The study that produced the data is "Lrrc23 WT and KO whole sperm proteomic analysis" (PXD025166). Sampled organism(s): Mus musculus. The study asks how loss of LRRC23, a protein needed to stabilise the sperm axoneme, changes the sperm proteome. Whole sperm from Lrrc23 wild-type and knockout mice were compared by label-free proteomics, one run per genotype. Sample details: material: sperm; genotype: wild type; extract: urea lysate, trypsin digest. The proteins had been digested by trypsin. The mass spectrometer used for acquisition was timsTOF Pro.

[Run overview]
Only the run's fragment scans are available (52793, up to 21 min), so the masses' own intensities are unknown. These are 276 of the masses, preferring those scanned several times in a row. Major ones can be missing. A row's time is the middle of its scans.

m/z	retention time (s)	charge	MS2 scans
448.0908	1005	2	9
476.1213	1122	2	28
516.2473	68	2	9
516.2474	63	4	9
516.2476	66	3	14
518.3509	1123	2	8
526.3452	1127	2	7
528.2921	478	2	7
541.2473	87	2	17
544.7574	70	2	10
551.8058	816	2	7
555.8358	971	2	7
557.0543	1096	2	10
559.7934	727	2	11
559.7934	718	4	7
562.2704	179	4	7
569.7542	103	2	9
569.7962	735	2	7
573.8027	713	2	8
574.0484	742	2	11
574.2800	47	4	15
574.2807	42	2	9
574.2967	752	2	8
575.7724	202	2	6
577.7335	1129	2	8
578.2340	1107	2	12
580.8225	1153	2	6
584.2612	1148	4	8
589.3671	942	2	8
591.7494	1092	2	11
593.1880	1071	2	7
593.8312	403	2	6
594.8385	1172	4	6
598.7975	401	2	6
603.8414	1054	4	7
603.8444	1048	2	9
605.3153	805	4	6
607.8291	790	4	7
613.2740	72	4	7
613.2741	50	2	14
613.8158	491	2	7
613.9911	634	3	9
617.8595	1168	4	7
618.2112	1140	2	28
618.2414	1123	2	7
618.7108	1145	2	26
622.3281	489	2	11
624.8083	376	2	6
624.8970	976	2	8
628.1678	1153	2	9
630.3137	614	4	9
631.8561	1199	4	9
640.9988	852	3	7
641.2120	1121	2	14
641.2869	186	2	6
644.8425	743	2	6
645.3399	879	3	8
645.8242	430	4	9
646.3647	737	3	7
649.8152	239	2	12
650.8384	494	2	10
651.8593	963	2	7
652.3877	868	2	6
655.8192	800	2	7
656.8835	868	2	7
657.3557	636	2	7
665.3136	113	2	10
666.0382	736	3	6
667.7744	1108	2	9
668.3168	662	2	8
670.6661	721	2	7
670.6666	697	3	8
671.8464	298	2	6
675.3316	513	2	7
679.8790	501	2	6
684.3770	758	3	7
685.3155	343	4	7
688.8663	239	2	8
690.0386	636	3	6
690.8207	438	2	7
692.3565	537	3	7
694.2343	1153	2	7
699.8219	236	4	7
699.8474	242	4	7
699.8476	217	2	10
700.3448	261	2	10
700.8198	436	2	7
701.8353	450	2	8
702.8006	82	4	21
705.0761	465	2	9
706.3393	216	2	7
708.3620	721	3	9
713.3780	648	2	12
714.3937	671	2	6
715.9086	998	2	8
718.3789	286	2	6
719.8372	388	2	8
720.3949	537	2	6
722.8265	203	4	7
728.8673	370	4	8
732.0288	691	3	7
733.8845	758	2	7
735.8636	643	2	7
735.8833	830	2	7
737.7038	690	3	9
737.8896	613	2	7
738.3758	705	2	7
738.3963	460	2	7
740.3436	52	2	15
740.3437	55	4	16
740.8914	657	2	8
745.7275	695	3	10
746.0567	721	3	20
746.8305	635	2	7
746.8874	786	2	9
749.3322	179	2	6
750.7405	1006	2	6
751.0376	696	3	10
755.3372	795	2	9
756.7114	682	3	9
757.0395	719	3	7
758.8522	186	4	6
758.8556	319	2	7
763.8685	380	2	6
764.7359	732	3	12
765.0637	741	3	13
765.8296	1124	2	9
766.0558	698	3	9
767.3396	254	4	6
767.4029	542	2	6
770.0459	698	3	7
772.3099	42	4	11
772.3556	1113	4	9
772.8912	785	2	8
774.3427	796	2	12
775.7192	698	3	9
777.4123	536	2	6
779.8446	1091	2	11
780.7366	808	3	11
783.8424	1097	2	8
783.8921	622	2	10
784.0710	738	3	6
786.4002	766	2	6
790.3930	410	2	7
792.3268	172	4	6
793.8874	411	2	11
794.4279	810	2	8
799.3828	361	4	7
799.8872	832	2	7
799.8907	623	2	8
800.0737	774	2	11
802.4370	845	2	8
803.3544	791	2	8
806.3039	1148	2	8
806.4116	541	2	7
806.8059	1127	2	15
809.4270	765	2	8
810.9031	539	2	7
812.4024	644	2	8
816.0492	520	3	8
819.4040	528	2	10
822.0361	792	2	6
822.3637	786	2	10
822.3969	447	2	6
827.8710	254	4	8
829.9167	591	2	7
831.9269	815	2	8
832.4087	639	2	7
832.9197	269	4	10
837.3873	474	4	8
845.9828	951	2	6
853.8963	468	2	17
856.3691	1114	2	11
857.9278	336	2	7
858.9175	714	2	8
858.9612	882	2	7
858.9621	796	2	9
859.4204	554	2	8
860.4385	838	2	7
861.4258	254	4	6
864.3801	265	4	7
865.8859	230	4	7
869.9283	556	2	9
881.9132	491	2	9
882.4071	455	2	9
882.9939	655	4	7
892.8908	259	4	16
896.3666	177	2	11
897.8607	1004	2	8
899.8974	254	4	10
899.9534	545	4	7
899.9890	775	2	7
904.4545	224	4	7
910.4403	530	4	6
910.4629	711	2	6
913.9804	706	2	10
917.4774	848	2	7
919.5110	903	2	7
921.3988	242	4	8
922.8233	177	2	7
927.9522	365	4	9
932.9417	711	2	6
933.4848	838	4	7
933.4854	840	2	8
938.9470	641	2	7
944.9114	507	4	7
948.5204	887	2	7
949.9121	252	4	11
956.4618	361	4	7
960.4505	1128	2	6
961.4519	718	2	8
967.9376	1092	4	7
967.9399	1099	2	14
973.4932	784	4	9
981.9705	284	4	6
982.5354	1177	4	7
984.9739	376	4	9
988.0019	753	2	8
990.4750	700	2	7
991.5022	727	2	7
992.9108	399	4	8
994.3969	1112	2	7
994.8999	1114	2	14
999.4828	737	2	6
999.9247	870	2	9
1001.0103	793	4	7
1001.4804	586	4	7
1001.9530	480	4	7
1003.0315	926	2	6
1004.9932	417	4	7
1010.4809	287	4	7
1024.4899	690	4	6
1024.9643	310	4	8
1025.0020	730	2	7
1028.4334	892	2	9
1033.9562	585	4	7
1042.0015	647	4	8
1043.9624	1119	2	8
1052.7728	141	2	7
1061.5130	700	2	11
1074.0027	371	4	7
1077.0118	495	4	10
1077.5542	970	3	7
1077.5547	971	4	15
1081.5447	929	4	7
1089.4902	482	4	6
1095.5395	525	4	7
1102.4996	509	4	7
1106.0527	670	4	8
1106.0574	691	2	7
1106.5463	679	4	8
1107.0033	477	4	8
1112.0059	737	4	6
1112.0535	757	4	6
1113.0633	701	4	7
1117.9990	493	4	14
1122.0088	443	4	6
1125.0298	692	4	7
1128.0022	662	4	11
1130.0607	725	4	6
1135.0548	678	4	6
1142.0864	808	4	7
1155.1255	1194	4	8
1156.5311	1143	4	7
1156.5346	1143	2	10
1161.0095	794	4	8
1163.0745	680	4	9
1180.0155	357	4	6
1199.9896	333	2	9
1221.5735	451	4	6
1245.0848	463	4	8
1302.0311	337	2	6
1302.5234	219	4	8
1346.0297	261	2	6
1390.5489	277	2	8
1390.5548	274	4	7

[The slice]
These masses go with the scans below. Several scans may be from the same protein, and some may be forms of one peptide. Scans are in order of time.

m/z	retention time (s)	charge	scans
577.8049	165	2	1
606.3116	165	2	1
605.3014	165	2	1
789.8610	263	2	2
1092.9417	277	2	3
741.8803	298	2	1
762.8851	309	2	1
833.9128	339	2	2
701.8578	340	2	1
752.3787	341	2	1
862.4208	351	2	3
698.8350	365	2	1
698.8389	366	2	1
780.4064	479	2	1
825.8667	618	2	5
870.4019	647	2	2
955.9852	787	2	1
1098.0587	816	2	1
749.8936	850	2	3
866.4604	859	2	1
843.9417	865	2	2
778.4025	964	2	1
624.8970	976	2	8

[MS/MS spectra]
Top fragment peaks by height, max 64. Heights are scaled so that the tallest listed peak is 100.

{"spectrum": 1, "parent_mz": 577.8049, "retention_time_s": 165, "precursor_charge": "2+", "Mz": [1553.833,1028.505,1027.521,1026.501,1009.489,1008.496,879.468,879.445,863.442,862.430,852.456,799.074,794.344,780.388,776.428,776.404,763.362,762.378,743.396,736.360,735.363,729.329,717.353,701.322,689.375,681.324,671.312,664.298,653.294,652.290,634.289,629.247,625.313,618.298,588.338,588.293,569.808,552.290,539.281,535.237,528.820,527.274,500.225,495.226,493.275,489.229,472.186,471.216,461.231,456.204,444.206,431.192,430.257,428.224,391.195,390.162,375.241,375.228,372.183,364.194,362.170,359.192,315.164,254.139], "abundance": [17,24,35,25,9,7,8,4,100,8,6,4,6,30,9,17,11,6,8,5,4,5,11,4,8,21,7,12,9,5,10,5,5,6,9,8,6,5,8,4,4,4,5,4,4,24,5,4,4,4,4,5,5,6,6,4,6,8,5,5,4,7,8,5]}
Top hit: KYSSTNVVEK 99%
Source protein: B-cell receptor-associated protein 29 (Bcap29, Q61334)
Peak assignments: y3 = 375.228; y5 = 588.338; y6 = 689.375; y7 = 776.404; y8 = 863.442; y9 = 1026.501; b6 = 681.324; b7 = 780.388; b8 = 879.468; b9 = 1008.496; y9-17 = 1009.489; b3-17 = 362.170; b6-17 = 664.298; b7-18 = 762.378; b7-17 = 763.362; b8-17 = 862.430; internal TNV = 315.164; internal SSTN = 390.162

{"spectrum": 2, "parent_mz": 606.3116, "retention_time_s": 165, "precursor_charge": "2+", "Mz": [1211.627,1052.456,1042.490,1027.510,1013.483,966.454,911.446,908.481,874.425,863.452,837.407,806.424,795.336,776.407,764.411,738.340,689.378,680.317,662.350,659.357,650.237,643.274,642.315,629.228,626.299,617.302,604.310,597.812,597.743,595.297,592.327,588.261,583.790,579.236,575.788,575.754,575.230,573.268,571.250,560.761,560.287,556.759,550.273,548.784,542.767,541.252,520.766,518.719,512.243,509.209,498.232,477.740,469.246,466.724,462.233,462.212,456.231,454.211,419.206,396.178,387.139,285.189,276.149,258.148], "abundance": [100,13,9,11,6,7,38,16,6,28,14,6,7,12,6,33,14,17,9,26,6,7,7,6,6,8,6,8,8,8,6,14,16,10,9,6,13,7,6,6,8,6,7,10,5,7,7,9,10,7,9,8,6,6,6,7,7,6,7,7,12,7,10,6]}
Top hit: (cam)-KYSSTNVVEK 40%; or K(cam)YSSTNVVEK 15%
The peaks do not settle the modification site.
Source protein: B-cell receptor-associated protein 29 (Bcap29, Q61334), if the peptide is right
Peak assignments (top candidate): y6 = 689.378; y7 = 776.407; y8 = 863.452; b6 = 738.340; b7 = 837.407; b7(2+) = 419.206; y2-18 = 258.148; p = 1211.627

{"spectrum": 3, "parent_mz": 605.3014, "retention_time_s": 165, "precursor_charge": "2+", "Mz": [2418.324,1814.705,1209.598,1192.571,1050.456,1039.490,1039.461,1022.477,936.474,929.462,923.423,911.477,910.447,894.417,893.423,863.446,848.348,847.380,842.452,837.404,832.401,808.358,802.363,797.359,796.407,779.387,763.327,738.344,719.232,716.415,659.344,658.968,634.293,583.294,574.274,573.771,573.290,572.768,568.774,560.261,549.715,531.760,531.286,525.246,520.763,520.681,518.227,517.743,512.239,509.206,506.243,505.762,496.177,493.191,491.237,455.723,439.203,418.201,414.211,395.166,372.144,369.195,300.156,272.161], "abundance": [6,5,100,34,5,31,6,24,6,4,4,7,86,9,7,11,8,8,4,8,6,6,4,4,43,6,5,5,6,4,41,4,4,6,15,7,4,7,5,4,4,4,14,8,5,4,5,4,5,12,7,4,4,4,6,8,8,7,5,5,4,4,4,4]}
Top hit: (cam)-LENHQENLR 65%
Source protein: Cell growth-regulating nucleolar protein (Lyar, Q08288), if the peptide is right
Peak assignments: y4 = 531.286; y5 = 659.344; y6 = 796.407; y7 = 910.447; y7(2+) = 455.723; y8 = 1039.490; b2 = 300.156; b6 = 808.358; y6-17 = 779.387; y7-17 = 893.423; y8-17 = 1022.477; a2 = 272.161; p = 1209.598; internal HQE = 395.166; internal ENHQ = 509.206

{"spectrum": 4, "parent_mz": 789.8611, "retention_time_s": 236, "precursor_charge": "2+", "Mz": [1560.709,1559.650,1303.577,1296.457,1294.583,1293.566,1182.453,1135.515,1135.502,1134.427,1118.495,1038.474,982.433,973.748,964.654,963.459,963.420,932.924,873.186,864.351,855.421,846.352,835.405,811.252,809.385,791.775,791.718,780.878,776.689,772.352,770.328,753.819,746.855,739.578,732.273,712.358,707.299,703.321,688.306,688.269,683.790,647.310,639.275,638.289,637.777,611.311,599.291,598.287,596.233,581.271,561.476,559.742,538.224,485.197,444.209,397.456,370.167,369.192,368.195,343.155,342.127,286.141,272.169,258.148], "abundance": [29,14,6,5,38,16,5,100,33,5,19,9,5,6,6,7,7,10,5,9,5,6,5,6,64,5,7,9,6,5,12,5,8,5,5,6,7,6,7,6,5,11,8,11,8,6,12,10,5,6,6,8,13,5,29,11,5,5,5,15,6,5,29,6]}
Top hit: (cam)-VEGTPNDPNPNDPR 70%
Source protein: Mannose-1-phosphate guanylyltransferase regulatory subunit alpha (Gmppa, Q922H4), if the peptide is right
Peak assignments: y2 = 272.169; y5 = 598.287; y7 = 809.385; y9 = 1038.474; y10 = 1135.515; y12 = 1293.566; b2 = 286.141; b3 = 343.155; b4 = 444.209; b7 = 770.328; y3-18 = 369.192; y3-17 = 370.167; y5-17 = 581.271; y10-17 = 1118.495; y10-17(2+) = 559.742; b6-17 = 638.289; b9-18 = 963.420; a2 = 258.148; internal PNDPN = 538.224

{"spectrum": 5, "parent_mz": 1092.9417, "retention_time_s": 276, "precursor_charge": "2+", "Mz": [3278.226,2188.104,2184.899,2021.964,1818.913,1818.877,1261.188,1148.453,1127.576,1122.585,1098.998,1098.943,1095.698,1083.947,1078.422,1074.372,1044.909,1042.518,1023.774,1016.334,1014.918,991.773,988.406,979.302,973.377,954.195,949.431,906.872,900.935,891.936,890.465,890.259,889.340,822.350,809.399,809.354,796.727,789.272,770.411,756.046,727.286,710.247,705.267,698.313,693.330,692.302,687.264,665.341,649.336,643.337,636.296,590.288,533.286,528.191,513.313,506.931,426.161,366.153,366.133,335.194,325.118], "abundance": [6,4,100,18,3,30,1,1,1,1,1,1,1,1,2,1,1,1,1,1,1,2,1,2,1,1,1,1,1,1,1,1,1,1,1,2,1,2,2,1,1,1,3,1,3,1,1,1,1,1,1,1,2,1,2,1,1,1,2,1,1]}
Top hit: ASSESGEGPSGMASQEC(cam)PTTSK 90%
Source protein: Death domain-associated protein 6 (Daxx, O35613)
Peak assignments: y3 = 335.194; y5 = 533.286; y6 = 693.330; y7 = 822.350; y13(2+) = 692.302; b8 = 705.267; b10 = 889.340; b13 = 1148.453; b8-18 = 687.264; p-18(2+) = 1083.947; p = 2184.899

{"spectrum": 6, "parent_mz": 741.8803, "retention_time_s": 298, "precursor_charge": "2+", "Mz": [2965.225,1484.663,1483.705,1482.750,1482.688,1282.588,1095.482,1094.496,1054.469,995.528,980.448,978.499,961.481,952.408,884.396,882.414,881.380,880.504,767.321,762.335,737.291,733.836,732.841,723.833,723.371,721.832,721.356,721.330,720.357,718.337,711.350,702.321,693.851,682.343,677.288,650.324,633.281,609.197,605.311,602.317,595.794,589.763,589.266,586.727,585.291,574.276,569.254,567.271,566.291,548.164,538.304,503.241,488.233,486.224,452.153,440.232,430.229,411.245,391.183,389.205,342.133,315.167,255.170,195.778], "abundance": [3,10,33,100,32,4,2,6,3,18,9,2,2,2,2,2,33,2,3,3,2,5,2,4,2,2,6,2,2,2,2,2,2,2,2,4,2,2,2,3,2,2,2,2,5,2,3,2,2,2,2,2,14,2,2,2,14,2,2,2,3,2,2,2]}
Top hit: (cam)-RPQVTLQDPDEK 35%
Source protein: NADH-cytochrome b5 reductase 1 (Cyb5r1, Q9DB73), if the peptide is right
Peak assignments: y3 = 391.183; y4 = 488.233; b4 = 538.304; b7 = 880.504; b8 = 995.528; b8-17 = 978.499; b10-17(2+) = 595.794; a3 = 411.245; p = 1482.750

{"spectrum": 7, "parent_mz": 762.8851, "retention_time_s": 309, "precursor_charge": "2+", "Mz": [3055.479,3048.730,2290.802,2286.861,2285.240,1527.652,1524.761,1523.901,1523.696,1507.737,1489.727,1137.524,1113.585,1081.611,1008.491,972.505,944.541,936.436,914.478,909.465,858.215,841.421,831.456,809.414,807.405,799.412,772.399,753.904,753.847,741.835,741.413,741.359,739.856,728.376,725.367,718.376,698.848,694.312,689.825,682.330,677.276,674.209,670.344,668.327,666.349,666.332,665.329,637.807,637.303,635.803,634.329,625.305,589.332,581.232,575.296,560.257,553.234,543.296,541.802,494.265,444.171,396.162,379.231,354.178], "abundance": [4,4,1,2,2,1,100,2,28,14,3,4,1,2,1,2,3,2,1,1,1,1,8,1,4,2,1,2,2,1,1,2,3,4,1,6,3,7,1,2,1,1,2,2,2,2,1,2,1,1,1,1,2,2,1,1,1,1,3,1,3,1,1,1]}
Top hit: NAEEHLLEAENKK 99%
Source protein: B-cell receptor-associated protein 29 (Bcap29, Q61334)
Peak assignments: y5 = 589.332; y6 = 718.376; y7 = 831.456; y8 = 944.541; y9 = 1081.611; y11(2+) = 670.344; b4 = 444.171; b5 = 581.232; b6 = 694.312; b7 = 807.405; b8 = 936.436; b12(2+) = 689.825; b6-17 = 677.276; b10-17(2+) = 560.257; a5 = 553.234; p = 1524.761

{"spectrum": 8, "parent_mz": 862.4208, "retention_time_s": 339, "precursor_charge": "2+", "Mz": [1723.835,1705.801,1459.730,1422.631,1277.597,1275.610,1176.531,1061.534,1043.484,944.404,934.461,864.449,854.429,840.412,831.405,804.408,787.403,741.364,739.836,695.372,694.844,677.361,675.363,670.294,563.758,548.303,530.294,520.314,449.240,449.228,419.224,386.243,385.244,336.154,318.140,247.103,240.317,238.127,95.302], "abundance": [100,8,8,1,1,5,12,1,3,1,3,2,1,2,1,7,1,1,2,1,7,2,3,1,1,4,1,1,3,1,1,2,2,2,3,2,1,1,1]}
Top hit: YTALVDQEEKED(cam)VK 25%; or YTALVDQEEKE(cam)DVK 25%; or YTALVDQEEK(cam)EDVK 20%
The peaks do not settle the modification site.
Source protein: ATP synthase peripheral stalk subunit d, mitochondrial (Atp5pd, Q9DCX2), if the peptide is right
Peak assignments (top candidate): y5 = 675.363; y6 = 804.408; y9 = 1176.531; y10 = 1275.610; y11(2+) = 694.844; y12 = 1459.730; b3 = 336.154; b4 = 449.240; b5 = 548.303; b12(2+) = 739.836; y8-18 = 1043.484; b3-18 = 318.140; b5-18 = 530.294; a5 = 520.314; p = 1723.835; internal TALV = 385.244

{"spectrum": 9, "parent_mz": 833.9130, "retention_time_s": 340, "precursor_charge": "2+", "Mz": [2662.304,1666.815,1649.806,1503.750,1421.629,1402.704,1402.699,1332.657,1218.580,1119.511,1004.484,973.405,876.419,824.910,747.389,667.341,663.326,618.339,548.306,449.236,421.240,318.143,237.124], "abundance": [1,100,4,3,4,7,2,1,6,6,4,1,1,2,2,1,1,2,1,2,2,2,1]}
Top hit: YTALVDQEEKEDVK 99%
Source protein: ATP synthase peripheral stalk subunit d, mitochondrial (Atp5pd, Q9DCX2)
Peak assignments: y5 = 618.339; y6 = 747.389; y7 = 876.419; y8 = 1004.484; y9 = 1119.511; y10 = 1218.580; y12 = 1402.704; y13 = 1503.750; b4 = 449.236; b5 = 548.306; b6 = 663.326; b12 = 1421.629; b3-18 = 318.143; a2 = 237.124; a4 = 421.240; p-18(2+) = 824.910; p = 1666.815

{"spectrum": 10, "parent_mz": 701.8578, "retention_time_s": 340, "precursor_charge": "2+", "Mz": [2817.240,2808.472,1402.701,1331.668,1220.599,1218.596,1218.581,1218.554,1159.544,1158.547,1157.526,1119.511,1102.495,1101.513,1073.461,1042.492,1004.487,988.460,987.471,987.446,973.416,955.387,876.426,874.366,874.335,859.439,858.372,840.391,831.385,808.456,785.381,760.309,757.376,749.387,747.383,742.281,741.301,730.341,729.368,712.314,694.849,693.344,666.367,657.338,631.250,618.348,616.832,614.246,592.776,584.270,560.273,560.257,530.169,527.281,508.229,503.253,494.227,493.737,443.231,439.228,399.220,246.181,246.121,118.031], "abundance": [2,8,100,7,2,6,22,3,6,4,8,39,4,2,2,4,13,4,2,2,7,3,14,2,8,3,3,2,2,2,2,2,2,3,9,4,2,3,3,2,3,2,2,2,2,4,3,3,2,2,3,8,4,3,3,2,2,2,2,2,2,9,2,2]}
Relative to scan 9, this peptide measures about 264.11 Da lighter. Recurring here: that scan's y5, y6, y7, y8, y9 and y10. Shifted by that mass: that scan's b6 to 399.220 (b4 here), b12 to 1157.526 (b10 here).
Top hit: ALVDQEEKEDVK 99%
Source protein: ATP synthase peripheral stalk subunit d, mitochondrial (Atp5pd, Q9DCX2)
Peak assignments: y2 = 246.181; y5 = 618.348; y6 = 747.383; y7 = 876.426; y8 = 1004.487; y9 = 1119.511; y9(2+) = 560.257; y10 = 1218.581; y11 = 1331.668; b4 = 399.220; b5 = 527.281; b9 = 1042.492; b10 = 1157.526; y6-18 = 729.368; y8-17 = 987.471; y8-18(2+) = 493.737; y8-17(2+) = 494.227; y9-18 = 1101.513; y9-17 = 1102.495; y11-18(2+) = 657.338; p-17(2+) = 693.344; p = 1402.701

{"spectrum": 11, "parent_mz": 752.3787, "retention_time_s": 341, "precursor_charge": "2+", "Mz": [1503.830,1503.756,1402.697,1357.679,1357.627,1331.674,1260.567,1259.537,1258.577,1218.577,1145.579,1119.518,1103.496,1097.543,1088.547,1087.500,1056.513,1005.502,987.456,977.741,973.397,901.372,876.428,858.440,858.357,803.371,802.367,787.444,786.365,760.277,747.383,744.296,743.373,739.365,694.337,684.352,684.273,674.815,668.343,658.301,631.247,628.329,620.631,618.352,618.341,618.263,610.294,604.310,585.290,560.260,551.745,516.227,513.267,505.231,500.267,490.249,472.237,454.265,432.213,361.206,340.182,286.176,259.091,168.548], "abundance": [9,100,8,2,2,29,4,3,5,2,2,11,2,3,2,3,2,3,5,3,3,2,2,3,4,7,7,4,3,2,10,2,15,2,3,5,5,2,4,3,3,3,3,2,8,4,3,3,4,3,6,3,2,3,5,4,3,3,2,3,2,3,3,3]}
Compared with scan 10, this peptide measures about 101.04 Da heavier. Recurring here: that scan's y5, y6, y7, y9, y9(2+), y10 and y11. Shifted by that mass: that scan's b4 to 500.267 (b5 here), b5 to 628.329 (b6 here), b10 to 1258.577 (b11 here).
Top hit: TALVDQEEKEDVK 99%
Source protein: ATP synthase peripheral stalk subunit d, mitochondrial (Atp5pd, Q9DCX2)
Peak assignments: y3 = 361.206; y4 = 490.249; y5 = 618.341; y6 = 747.383; y7 = 876.428; y9 = 1119.518; y9(2+) = 560.260; y10 = 1218.577; y11 = 1331.674; y12 = 1402.697; b3 = 286.176; b5 = 500.267; b6 = 628.329; b11 = 1258.577; b12 = 1357.627; y4-18 = 472.237; y8-17 = 987.456; y9-17(2+) = 551.745; b7-18 = 739.365; p-18(2+) = 743.373; p = 1503.756; internal EEKE = 516.227

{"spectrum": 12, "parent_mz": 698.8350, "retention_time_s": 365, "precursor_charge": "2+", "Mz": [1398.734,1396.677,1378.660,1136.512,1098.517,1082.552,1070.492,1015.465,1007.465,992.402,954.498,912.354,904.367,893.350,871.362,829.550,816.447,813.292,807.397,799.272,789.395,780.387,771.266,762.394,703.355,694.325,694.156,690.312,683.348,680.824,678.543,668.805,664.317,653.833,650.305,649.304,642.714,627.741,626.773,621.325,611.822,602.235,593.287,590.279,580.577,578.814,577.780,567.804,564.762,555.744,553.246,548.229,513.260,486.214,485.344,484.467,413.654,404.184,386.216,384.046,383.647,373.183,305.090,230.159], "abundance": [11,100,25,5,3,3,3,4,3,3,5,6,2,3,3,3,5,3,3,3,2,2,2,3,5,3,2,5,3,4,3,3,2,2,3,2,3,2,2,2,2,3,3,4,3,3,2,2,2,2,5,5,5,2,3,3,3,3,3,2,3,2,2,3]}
Compared with scan 7, this peptide measures about 128.10 Da lighter. Shared peaks include that scan's b6 and b7. Moved by the same mass: scan 7's y6 to 590.279 (y5 here), y7 to 703.355 (y6 here), y8 to 816.447 (y7 here).
Top hit: NAEEHLLEAENK 75%
Source protein: B-cell receptor-associated protein 29 (Bcap29, Q61334), if the peptide is right
Peak assignments: y5 = 590.279; y6 = 703.355; y7 = 816.447; y9 = 1082.552; b6 = 694.325; b7 = 807.397; b9 = 1007.465; b10 = 1136.512; b7-18 = 789.395; p-17(2+) = 690.312; p = 1396.677

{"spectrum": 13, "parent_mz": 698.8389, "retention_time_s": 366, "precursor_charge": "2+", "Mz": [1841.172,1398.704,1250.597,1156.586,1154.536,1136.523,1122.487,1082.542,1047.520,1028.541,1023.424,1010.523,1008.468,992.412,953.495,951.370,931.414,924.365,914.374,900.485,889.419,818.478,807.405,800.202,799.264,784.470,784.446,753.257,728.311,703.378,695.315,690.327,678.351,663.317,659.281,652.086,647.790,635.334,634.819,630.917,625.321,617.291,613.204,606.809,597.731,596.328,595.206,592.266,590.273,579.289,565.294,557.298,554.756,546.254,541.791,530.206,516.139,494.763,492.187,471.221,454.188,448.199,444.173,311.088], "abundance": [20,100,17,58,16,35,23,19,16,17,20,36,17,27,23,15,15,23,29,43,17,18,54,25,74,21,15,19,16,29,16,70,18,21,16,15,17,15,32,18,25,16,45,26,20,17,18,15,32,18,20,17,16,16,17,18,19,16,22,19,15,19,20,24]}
Top hit: unassigned

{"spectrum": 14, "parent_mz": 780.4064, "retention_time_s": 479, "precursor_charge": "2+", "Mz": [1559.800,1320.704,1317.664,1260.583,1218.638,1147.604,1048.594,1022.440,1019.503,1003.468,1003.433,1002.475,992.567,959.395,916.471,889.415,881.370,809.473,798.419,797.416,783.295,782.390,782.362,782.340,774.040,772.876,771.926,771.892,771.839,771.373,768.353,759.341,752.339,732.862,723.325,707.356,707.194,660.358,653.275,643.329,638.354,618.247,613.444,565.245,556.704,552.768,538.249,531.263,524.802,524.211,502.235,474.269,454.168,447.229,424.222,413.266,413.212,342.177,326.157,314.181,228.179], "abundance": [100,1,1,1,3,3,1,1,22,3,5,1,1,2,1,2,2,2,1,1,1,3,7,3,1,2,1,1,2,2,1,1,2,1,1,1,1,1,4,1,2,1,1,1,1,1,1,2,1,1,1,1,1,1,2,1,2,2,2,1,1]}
Top hit: (cam)-ANVAKPGLVDDFEK 65%
Source protein: ATP synthase peripheral stalk subunit d, mitochondrial (Atp5pd, Q9DCX2), if the peptide is right
Peak assignments: y4 = 538.249; y5 = 653.275; y6 = 752.339; y9 = 1019.503; y10 = 1147.604; y11 = 1218.638; b3 = 342.177; b4 = 413.212; b6 = 638.354; b13(2+) = 707.356; y7-18(2+) = 424.222; y9-17 = 1002.475; a3 = 314.181; p-17(2+) = 771.892; p = 1559.800

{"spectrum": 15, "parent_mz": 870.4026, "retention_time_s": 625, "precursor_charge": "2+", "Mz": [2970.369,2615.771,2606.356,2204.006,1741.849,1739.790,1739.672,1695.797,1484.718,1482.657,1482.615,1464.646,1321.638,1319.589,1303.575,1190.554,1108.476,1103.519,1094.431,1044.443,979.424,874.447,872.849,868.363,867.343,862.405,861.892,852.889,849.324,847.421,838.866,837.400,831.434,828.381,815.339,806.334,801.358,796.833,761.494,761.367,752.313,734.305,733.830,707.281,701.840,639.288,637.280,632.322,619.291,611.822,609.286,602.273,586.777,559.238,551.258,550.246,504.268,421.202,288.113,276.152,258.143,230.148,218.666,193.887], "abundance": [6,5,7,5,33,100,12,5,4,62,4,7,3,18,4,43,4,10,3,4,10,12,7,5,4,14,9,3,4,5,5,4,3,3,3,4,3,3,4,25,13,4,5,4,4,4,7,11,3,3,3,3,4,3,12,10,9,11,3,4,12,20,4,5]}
Top hit: (cam)-SLYESDNLEQDLEK 65%
Source protein: Angiotensin-converting enzyme (Ace, P09470), if the peptide is right
Peak assignments: y2 = 276.152; y4 = 504.268; y5 = 632.322; y6 = 761.367; y7 = 874.447; y9 = 1103.519; y10 = 1190.554; y11 = 1319.589; y12 = 1482.657; b2 = 258.143; b3 = 421.202; b4 = 550.246; b5 = 637.280; b6 = 752.313; b8 = 979.424; b9 = 1108.476; b12 = 1464.646; y10-18(2+) = 586.777; b6-18 = 734.305; b7-17 = 849.324; a2 = 230.148; a5 = 609.286; p-17(2+) = 861.892; p = 1739.790

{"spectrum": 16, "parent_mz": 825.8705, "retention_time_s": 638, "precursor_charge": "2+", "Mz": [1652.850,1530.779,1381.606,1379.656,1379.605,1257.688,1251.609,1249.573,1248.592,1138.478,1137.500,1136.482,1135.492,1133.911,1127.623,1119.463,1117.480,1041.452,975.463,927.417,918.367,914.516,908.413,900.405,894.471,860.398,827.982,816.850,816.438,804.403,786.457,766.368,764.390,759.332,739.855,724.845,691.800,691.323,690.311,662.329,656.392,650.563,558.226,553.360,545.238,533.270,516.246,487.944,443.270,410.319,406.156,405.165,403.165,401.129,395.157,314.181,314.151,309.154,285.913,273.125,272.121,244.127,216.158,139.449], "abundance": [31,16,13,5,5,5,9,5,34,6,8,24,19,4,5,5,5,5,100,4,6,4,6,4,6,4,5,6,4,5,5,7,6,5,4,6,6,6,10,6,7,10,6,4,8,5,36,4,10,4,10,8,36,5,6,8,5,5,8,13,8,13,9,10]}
Top hit: (cam)-DVMIC(cam)PDTSLEDAK 40%
Source protein: Parkinson disease protein 7 homolog (Park7, Q99LX0), if the peptide is right
Peak assignments: y6 = 662.329; y9 = 975.463; y10 = 1135.492; y11 = 1248.592; y12 = 1379.605; y12(2+) = 690.311; y13(2+) = 739.855; b2 = 272.121; b3 = 403.165; b4 = 516.246; y8-18 = 860.398; y10-18 = 1117.480; a2 = 244.127; p-18(2+) = 816.850; internal MIC(cam) = 405.165

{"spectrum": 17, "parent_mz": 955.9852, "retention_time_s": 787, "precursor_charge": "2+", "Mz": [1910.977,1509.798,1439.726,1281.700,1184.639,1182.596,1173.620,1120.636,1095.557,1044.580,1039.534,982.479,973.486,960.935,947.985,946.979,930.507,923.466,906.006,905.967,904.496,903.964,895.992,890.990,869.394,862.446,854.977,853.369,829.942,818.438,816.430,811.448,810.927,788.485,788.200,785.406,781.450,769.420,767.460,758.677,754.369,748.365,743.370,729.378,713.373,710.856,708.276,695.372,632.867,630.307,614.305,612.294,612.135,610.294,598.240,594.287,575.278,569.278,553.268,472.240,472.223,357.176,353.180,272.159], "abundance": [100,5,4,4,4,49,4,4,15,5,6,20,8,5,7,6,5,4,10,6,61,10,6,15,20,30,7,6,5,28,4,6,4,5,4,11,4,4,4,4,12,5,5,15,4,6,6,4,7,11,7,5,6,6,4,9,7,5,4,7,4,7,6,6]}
Top hit: TSSPVGTVSLIDFSSNTAK 90%
Source protein: Calcium-binding and spermatid-specific protein 1 (Cabs1, Q8C633)
Peak assignments: y7 = 754.369; y8 = 869.394; y9 = 982.479; y10 = 1095.557; y11 = 1182.596; y14 = 1439.726; y16(2+) = 818.438; b5 = 472.240; b7 = 630.307; b8 = 729.378; b7-18 = 612.294; p-18(2+) = 946.979

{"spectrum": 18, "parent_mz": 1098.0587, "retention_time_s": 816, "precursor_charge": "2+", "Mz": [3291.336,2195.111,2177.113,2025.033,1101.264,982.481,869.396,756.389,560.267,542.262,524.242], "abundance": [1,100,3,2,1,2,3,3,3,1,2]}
Relative to scan 17, the neutral mass is about 284.15 Da heavier. The peaks in common include that scan's y8 and y9. Moved by the same mass: scan 17's b5 to 756.389 (b8 here).
Top hit: IGNTSSPVGTVSLIDFSSNTAK 60%
Source protein: Calcium-binding and spermatid-specific protein 1 (Cabs1, Q8C633), if the peptide is right
Peak assignments: y8 = 869.396; y9 = 982.481; y20 = 2025.033; b6 = 560.267; b8 = 756.389; b6-18 = 542.262; p = 2195.111

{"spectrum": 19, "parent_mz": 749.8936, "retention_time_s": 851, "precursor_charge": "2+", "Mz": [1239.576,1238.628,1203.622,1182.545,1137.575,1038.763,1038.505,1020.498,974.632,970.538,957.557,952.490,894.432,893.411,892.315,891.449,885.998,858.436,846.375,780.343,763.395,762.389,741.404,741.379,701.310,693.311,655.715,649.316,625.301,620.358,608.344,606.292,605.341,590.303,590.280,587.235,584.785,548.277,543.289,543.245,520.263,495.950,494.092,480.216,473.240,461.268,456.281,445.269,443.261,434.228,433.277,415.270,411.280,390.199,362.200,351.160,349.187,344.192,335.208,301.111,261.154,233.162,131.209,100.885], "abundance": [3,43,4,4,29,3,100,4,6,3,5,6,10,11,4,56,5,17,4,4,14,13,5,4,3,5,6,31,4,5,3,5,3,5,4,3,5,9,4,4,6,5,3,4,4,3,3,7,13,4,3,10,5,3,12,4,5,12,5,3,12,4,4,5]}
Top hit: FITVFELTNSAEK 99%
Source protein: Calcium-binding and spermatid-specific protein 1 (Cabs1, Q8C633)
Peak assignments: y4 = 434.228; y5 = 548.277; y6 = 649.316; y7 = 762.389; y8 = 891.449; y9 = 1038.505; y10 = 1137.575; y11 = 1238.628; b3 = 362.200; b4 = 461.268; b5 = 608.344; y9-18 = 1020.498; b3-18 = 344.192; b4-18 = 443.261; a2 = 233.162; a4 = 433.277; p-17(2+) = 741.379; internal FEL = 390.199

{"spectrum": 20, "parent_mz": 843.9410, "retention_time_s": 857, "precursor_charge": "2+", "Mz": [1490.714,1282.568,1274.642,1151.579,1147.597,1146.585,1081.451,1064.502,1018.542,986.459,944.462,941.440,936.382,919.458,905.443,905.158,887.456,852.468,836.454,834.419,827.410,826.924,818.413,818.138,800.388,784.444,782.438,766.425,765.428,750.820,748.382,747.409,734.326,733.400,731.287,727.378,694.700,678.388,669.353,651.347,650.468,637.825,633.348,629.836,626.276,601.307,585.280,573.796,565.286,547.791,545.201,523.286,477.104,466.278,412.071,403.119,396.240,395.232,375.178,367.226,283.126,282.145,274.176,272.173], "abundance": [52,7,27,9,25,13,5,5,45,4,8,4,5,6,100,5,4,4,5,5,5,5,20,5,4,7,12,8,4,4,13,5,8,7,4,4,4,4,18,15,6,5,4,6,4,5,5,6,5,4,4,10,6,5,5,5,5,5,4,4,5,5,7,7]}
Top hit: E(cam)LLQQISAFDNVPR 20%; or (cam)-ELLQQISAFDNVPR 15%
The peaks do not settle the modification site.
Source protein: Cell growth-regulating nucleolar protein (Lyar, Q08288), if the peptide is right
Peak assignments (top candidate): y2 = 272.173; y7 = 818.413; y8 = 905.443; y10 = 1146.585; y10(2+) = 573.796; y11 = 1274.642; y11(2+) = 637.825; b5 = 669.353; b6 = 782.438; y10-17(2+) = 565.286; b2-18 = 282.145; b3-18 = 395.232; b4-18 = 523.286; b5-18 = 651.347

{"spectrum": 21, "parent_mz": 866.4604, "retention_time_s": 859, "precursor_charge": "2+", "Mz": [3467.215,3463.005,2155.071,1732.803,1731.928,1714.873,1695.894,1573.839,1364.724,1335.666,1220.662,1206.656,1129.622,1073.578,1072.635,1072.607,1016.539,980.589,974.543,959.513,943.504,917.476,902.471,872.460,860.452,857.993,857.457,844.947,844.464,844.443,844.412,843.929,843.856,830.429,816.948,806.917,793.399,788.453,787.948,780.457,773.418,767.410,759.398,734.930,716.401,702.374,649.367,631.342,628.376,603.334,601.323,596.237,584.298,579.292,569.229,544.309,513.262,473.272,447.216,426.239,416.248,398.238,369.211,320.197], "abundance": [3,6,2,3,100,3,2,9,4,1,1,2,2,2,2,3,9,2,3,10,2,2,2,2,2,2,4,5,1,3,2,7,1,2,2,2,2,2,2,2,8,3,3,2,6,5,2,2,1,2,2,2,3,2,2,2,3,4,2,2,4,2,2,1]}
Top hit: (cam)-TPIGSFLGSLASQPATK 70%
Source protein: Acetyl-CoA acetyltransferase, mitochondrial (Acat1, Q8QZT1), if the peptide is right
Peak assignments: y4 = 416.248; y5 = 544.309; y6 = 631.342; y7 = 702.374; y10 = 959.513; y11 = 1072.607; y16 = 1573.839; b3 = 369.211; b4 = 426.239; b5 = 513.262; b7 = 773.418; b8 = 830.429; b9 = 917.476; y4-18 = 398.238; y12-18(2+) = 601.323; p-18(2+) = 857.457; p = 1731.928

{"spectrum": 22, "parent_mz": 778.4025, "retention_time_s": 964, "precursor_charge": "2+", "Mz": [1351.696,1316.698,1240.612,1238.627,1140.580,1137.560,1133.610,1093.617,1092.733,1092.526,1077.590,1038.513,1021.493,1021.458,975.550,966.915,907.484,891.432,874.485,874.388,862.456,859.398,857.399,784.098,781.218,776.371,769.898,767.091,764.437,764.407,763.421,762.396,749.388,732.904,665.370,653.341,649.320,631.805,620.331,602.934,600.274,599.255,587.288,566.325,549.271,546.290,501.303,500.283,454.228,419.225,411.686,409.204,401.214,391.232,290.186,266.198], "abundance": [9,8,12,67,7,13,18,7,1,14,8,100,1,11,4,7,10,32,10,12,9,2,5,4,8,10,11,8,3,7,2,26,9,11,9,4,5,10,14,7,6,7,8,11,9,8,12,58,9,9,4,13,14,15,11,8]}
Relative to scan 19, the neutral mass is about 57.02 Da heavier. Recurring here: that scan's y6, y7, y8, y9, y10 and y11. Moved by the same mass: that scan's b3 to 419.225, b5 to 665.370.
Top hit: (cam)-FITVFELTNSAEK 85%
Source protein: Calcium-binding and spermatid-specific protein 1 (Cabs1, Q8C633)
Peak assignments: y6 = 649.320; y7 = 762.396; y8 = 891.432; y9 = 1038.513; y10 = 1137.560; y11 = 1238.627; y12 = 1351.696; b3 = 419.225; b5 = 665.370; b7 = 907.484; y9-17 = 1021.493; b3-18 = 401.214; b4-18 = 500.283; a2 = 290.186; a3 = 391.232; p-17(2+) = 769.898

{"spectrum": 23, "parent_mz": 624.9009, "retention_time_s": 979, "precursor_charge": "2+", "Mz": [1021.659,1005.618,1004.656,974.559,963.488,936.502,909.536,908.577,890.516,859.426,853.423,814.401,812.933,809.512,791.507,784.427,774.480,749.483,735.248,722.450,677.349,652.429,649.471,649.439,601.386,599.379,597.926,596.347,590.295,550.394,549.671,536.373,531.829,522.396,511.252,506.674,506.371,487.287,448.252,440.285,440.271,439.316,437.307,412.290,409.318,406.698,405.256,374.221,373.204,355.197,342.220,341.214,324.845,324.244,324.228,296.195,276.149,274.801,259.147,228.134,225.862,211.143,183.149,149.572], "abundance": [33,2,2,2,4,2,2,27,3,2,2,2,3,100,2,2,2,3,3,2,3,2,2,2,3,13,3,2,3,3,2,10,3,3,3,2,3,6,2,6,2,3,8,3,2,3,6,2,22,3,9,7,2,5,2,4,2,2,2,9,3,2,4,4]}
Top hit: (cam)-GLLVPILLPEK 70%
Source protein: Mannose-P-dolichol utilization defect 1 protein (Mpdu1, Q9R0Q9), if the peptide is right
Peak assignments: y2 = 276.149; y3 = 373.204; y5 = 599.379; y7 = 809.512; y7(2+) = 405.256; y8 = 908.577; y9 = 1021.659; b2 = 228.134; b3 = 341.214; b4 = 440.285; y3-18 = 355.197; y7-18 = 791.507; y9-17 = 1004.656; a4 = 412.290; internal PI-28 = 183.149; internal PI = 211.143; internal PIL = 324.228; internal PILL = 437.307

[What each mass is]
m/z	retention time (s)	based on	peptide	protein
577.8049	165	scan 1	KYSSTNVVEK	Bcap29
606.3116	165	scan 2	(cam)-KYSSTNVVEK (only a guess)	Bcap29, if the peptide is right
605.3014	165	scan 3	(cam)-LENHQENLR (uncertain)	Lyar, if the peptide is right
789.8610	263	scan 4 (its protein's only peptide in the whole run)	(cam)-VEGTPNDPNPNDPR (uncertain)	Gmppa, if the peptide is right (rests on one peptide)
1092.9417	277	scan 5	ASSESGEGPSGMASQEC(cam)PTTSK	Daxx
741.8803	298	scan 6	(cam)-RPQVTLQDPDEK (only a guess)	Cyb5r1, if the peptide is right
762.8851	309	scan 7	NAEEHLLEAENKK	Bcap29
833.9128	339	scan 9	YTALVDQEEKEDVK	Atp5pd
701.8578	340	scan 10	ALVDQEEKEDVK	Atp5pd
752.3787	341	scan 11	TALVDQEEKEDVK	Atp5pd
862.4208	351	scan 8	YTALVDQEEKED(cam)VK (only a guess)	Atp5pd, if the peptide is right
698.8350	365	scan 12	NAEEHLLEAENK (uncertain)	Bcap29, if the peptide is right
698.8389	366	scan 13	unassigned	-
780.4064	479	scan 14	(cam)-ANVAKPGLVDDFEK (uncertain)	Atp5pd, if the peptide is right
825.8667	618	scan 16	(cam)-DVMIC(cam)PDTSLEDAK (only a guess)	Park7, if the peptide is right
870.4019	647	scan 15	(cam)-SLYESDNLEQDLEK (uncertain)	Ace, if the peptide is right
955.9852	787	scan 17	TSSPVGTVSLIDFSSNTAK	Cabs1
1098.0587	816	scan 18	IGNTSSPVGTVSLIDFSSNTAK (uncertain)	Cabs1, if the peptide is right
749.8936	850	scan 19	FITVFELTNSAEK	Cabs1
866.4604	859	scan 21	(cam)-TPIGSFLGSLASQPATK (uncertain)	Acat1, if the peptide is right
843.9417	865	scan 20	E(cam)LLQQISAFDNVPR (only a guess)	Lyar, if the peptide is right
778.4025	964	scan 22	(cam)-FITVFELTNSAEK	Cabs1
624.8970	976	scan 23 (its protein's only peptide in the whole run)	(cam)-GLLVPILLPEK (uncertain)	Mpdu1, if the peptide is right (rests on one peptide)

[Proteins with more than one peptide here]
- Scans 1 and 7: 2 peptides of B-cell receptor-associated protein 29 (Bcap29, Q61334). These scans cover residues 72-81 and 166-178 of its 240 residues. Scans 2 and 12 may belong here too.
- Scans 9, 10 and 11: 3 peptides of ATP synthase peripheral stalk subunit d, mitochondrial (Atp5pd, Q9DCX2). These scans cover residues 86-99 of its 161 residues. Scans 8 and 14 may belong here too.
- Scans 17, 19 and 22: 2 peptides of Calcium-binding and spermatid-specific protein 1 (Cabs1, Q8C633). These scans cover residues 121-139 and 260-272 of its 391 residues. Scan 18 may belong here too.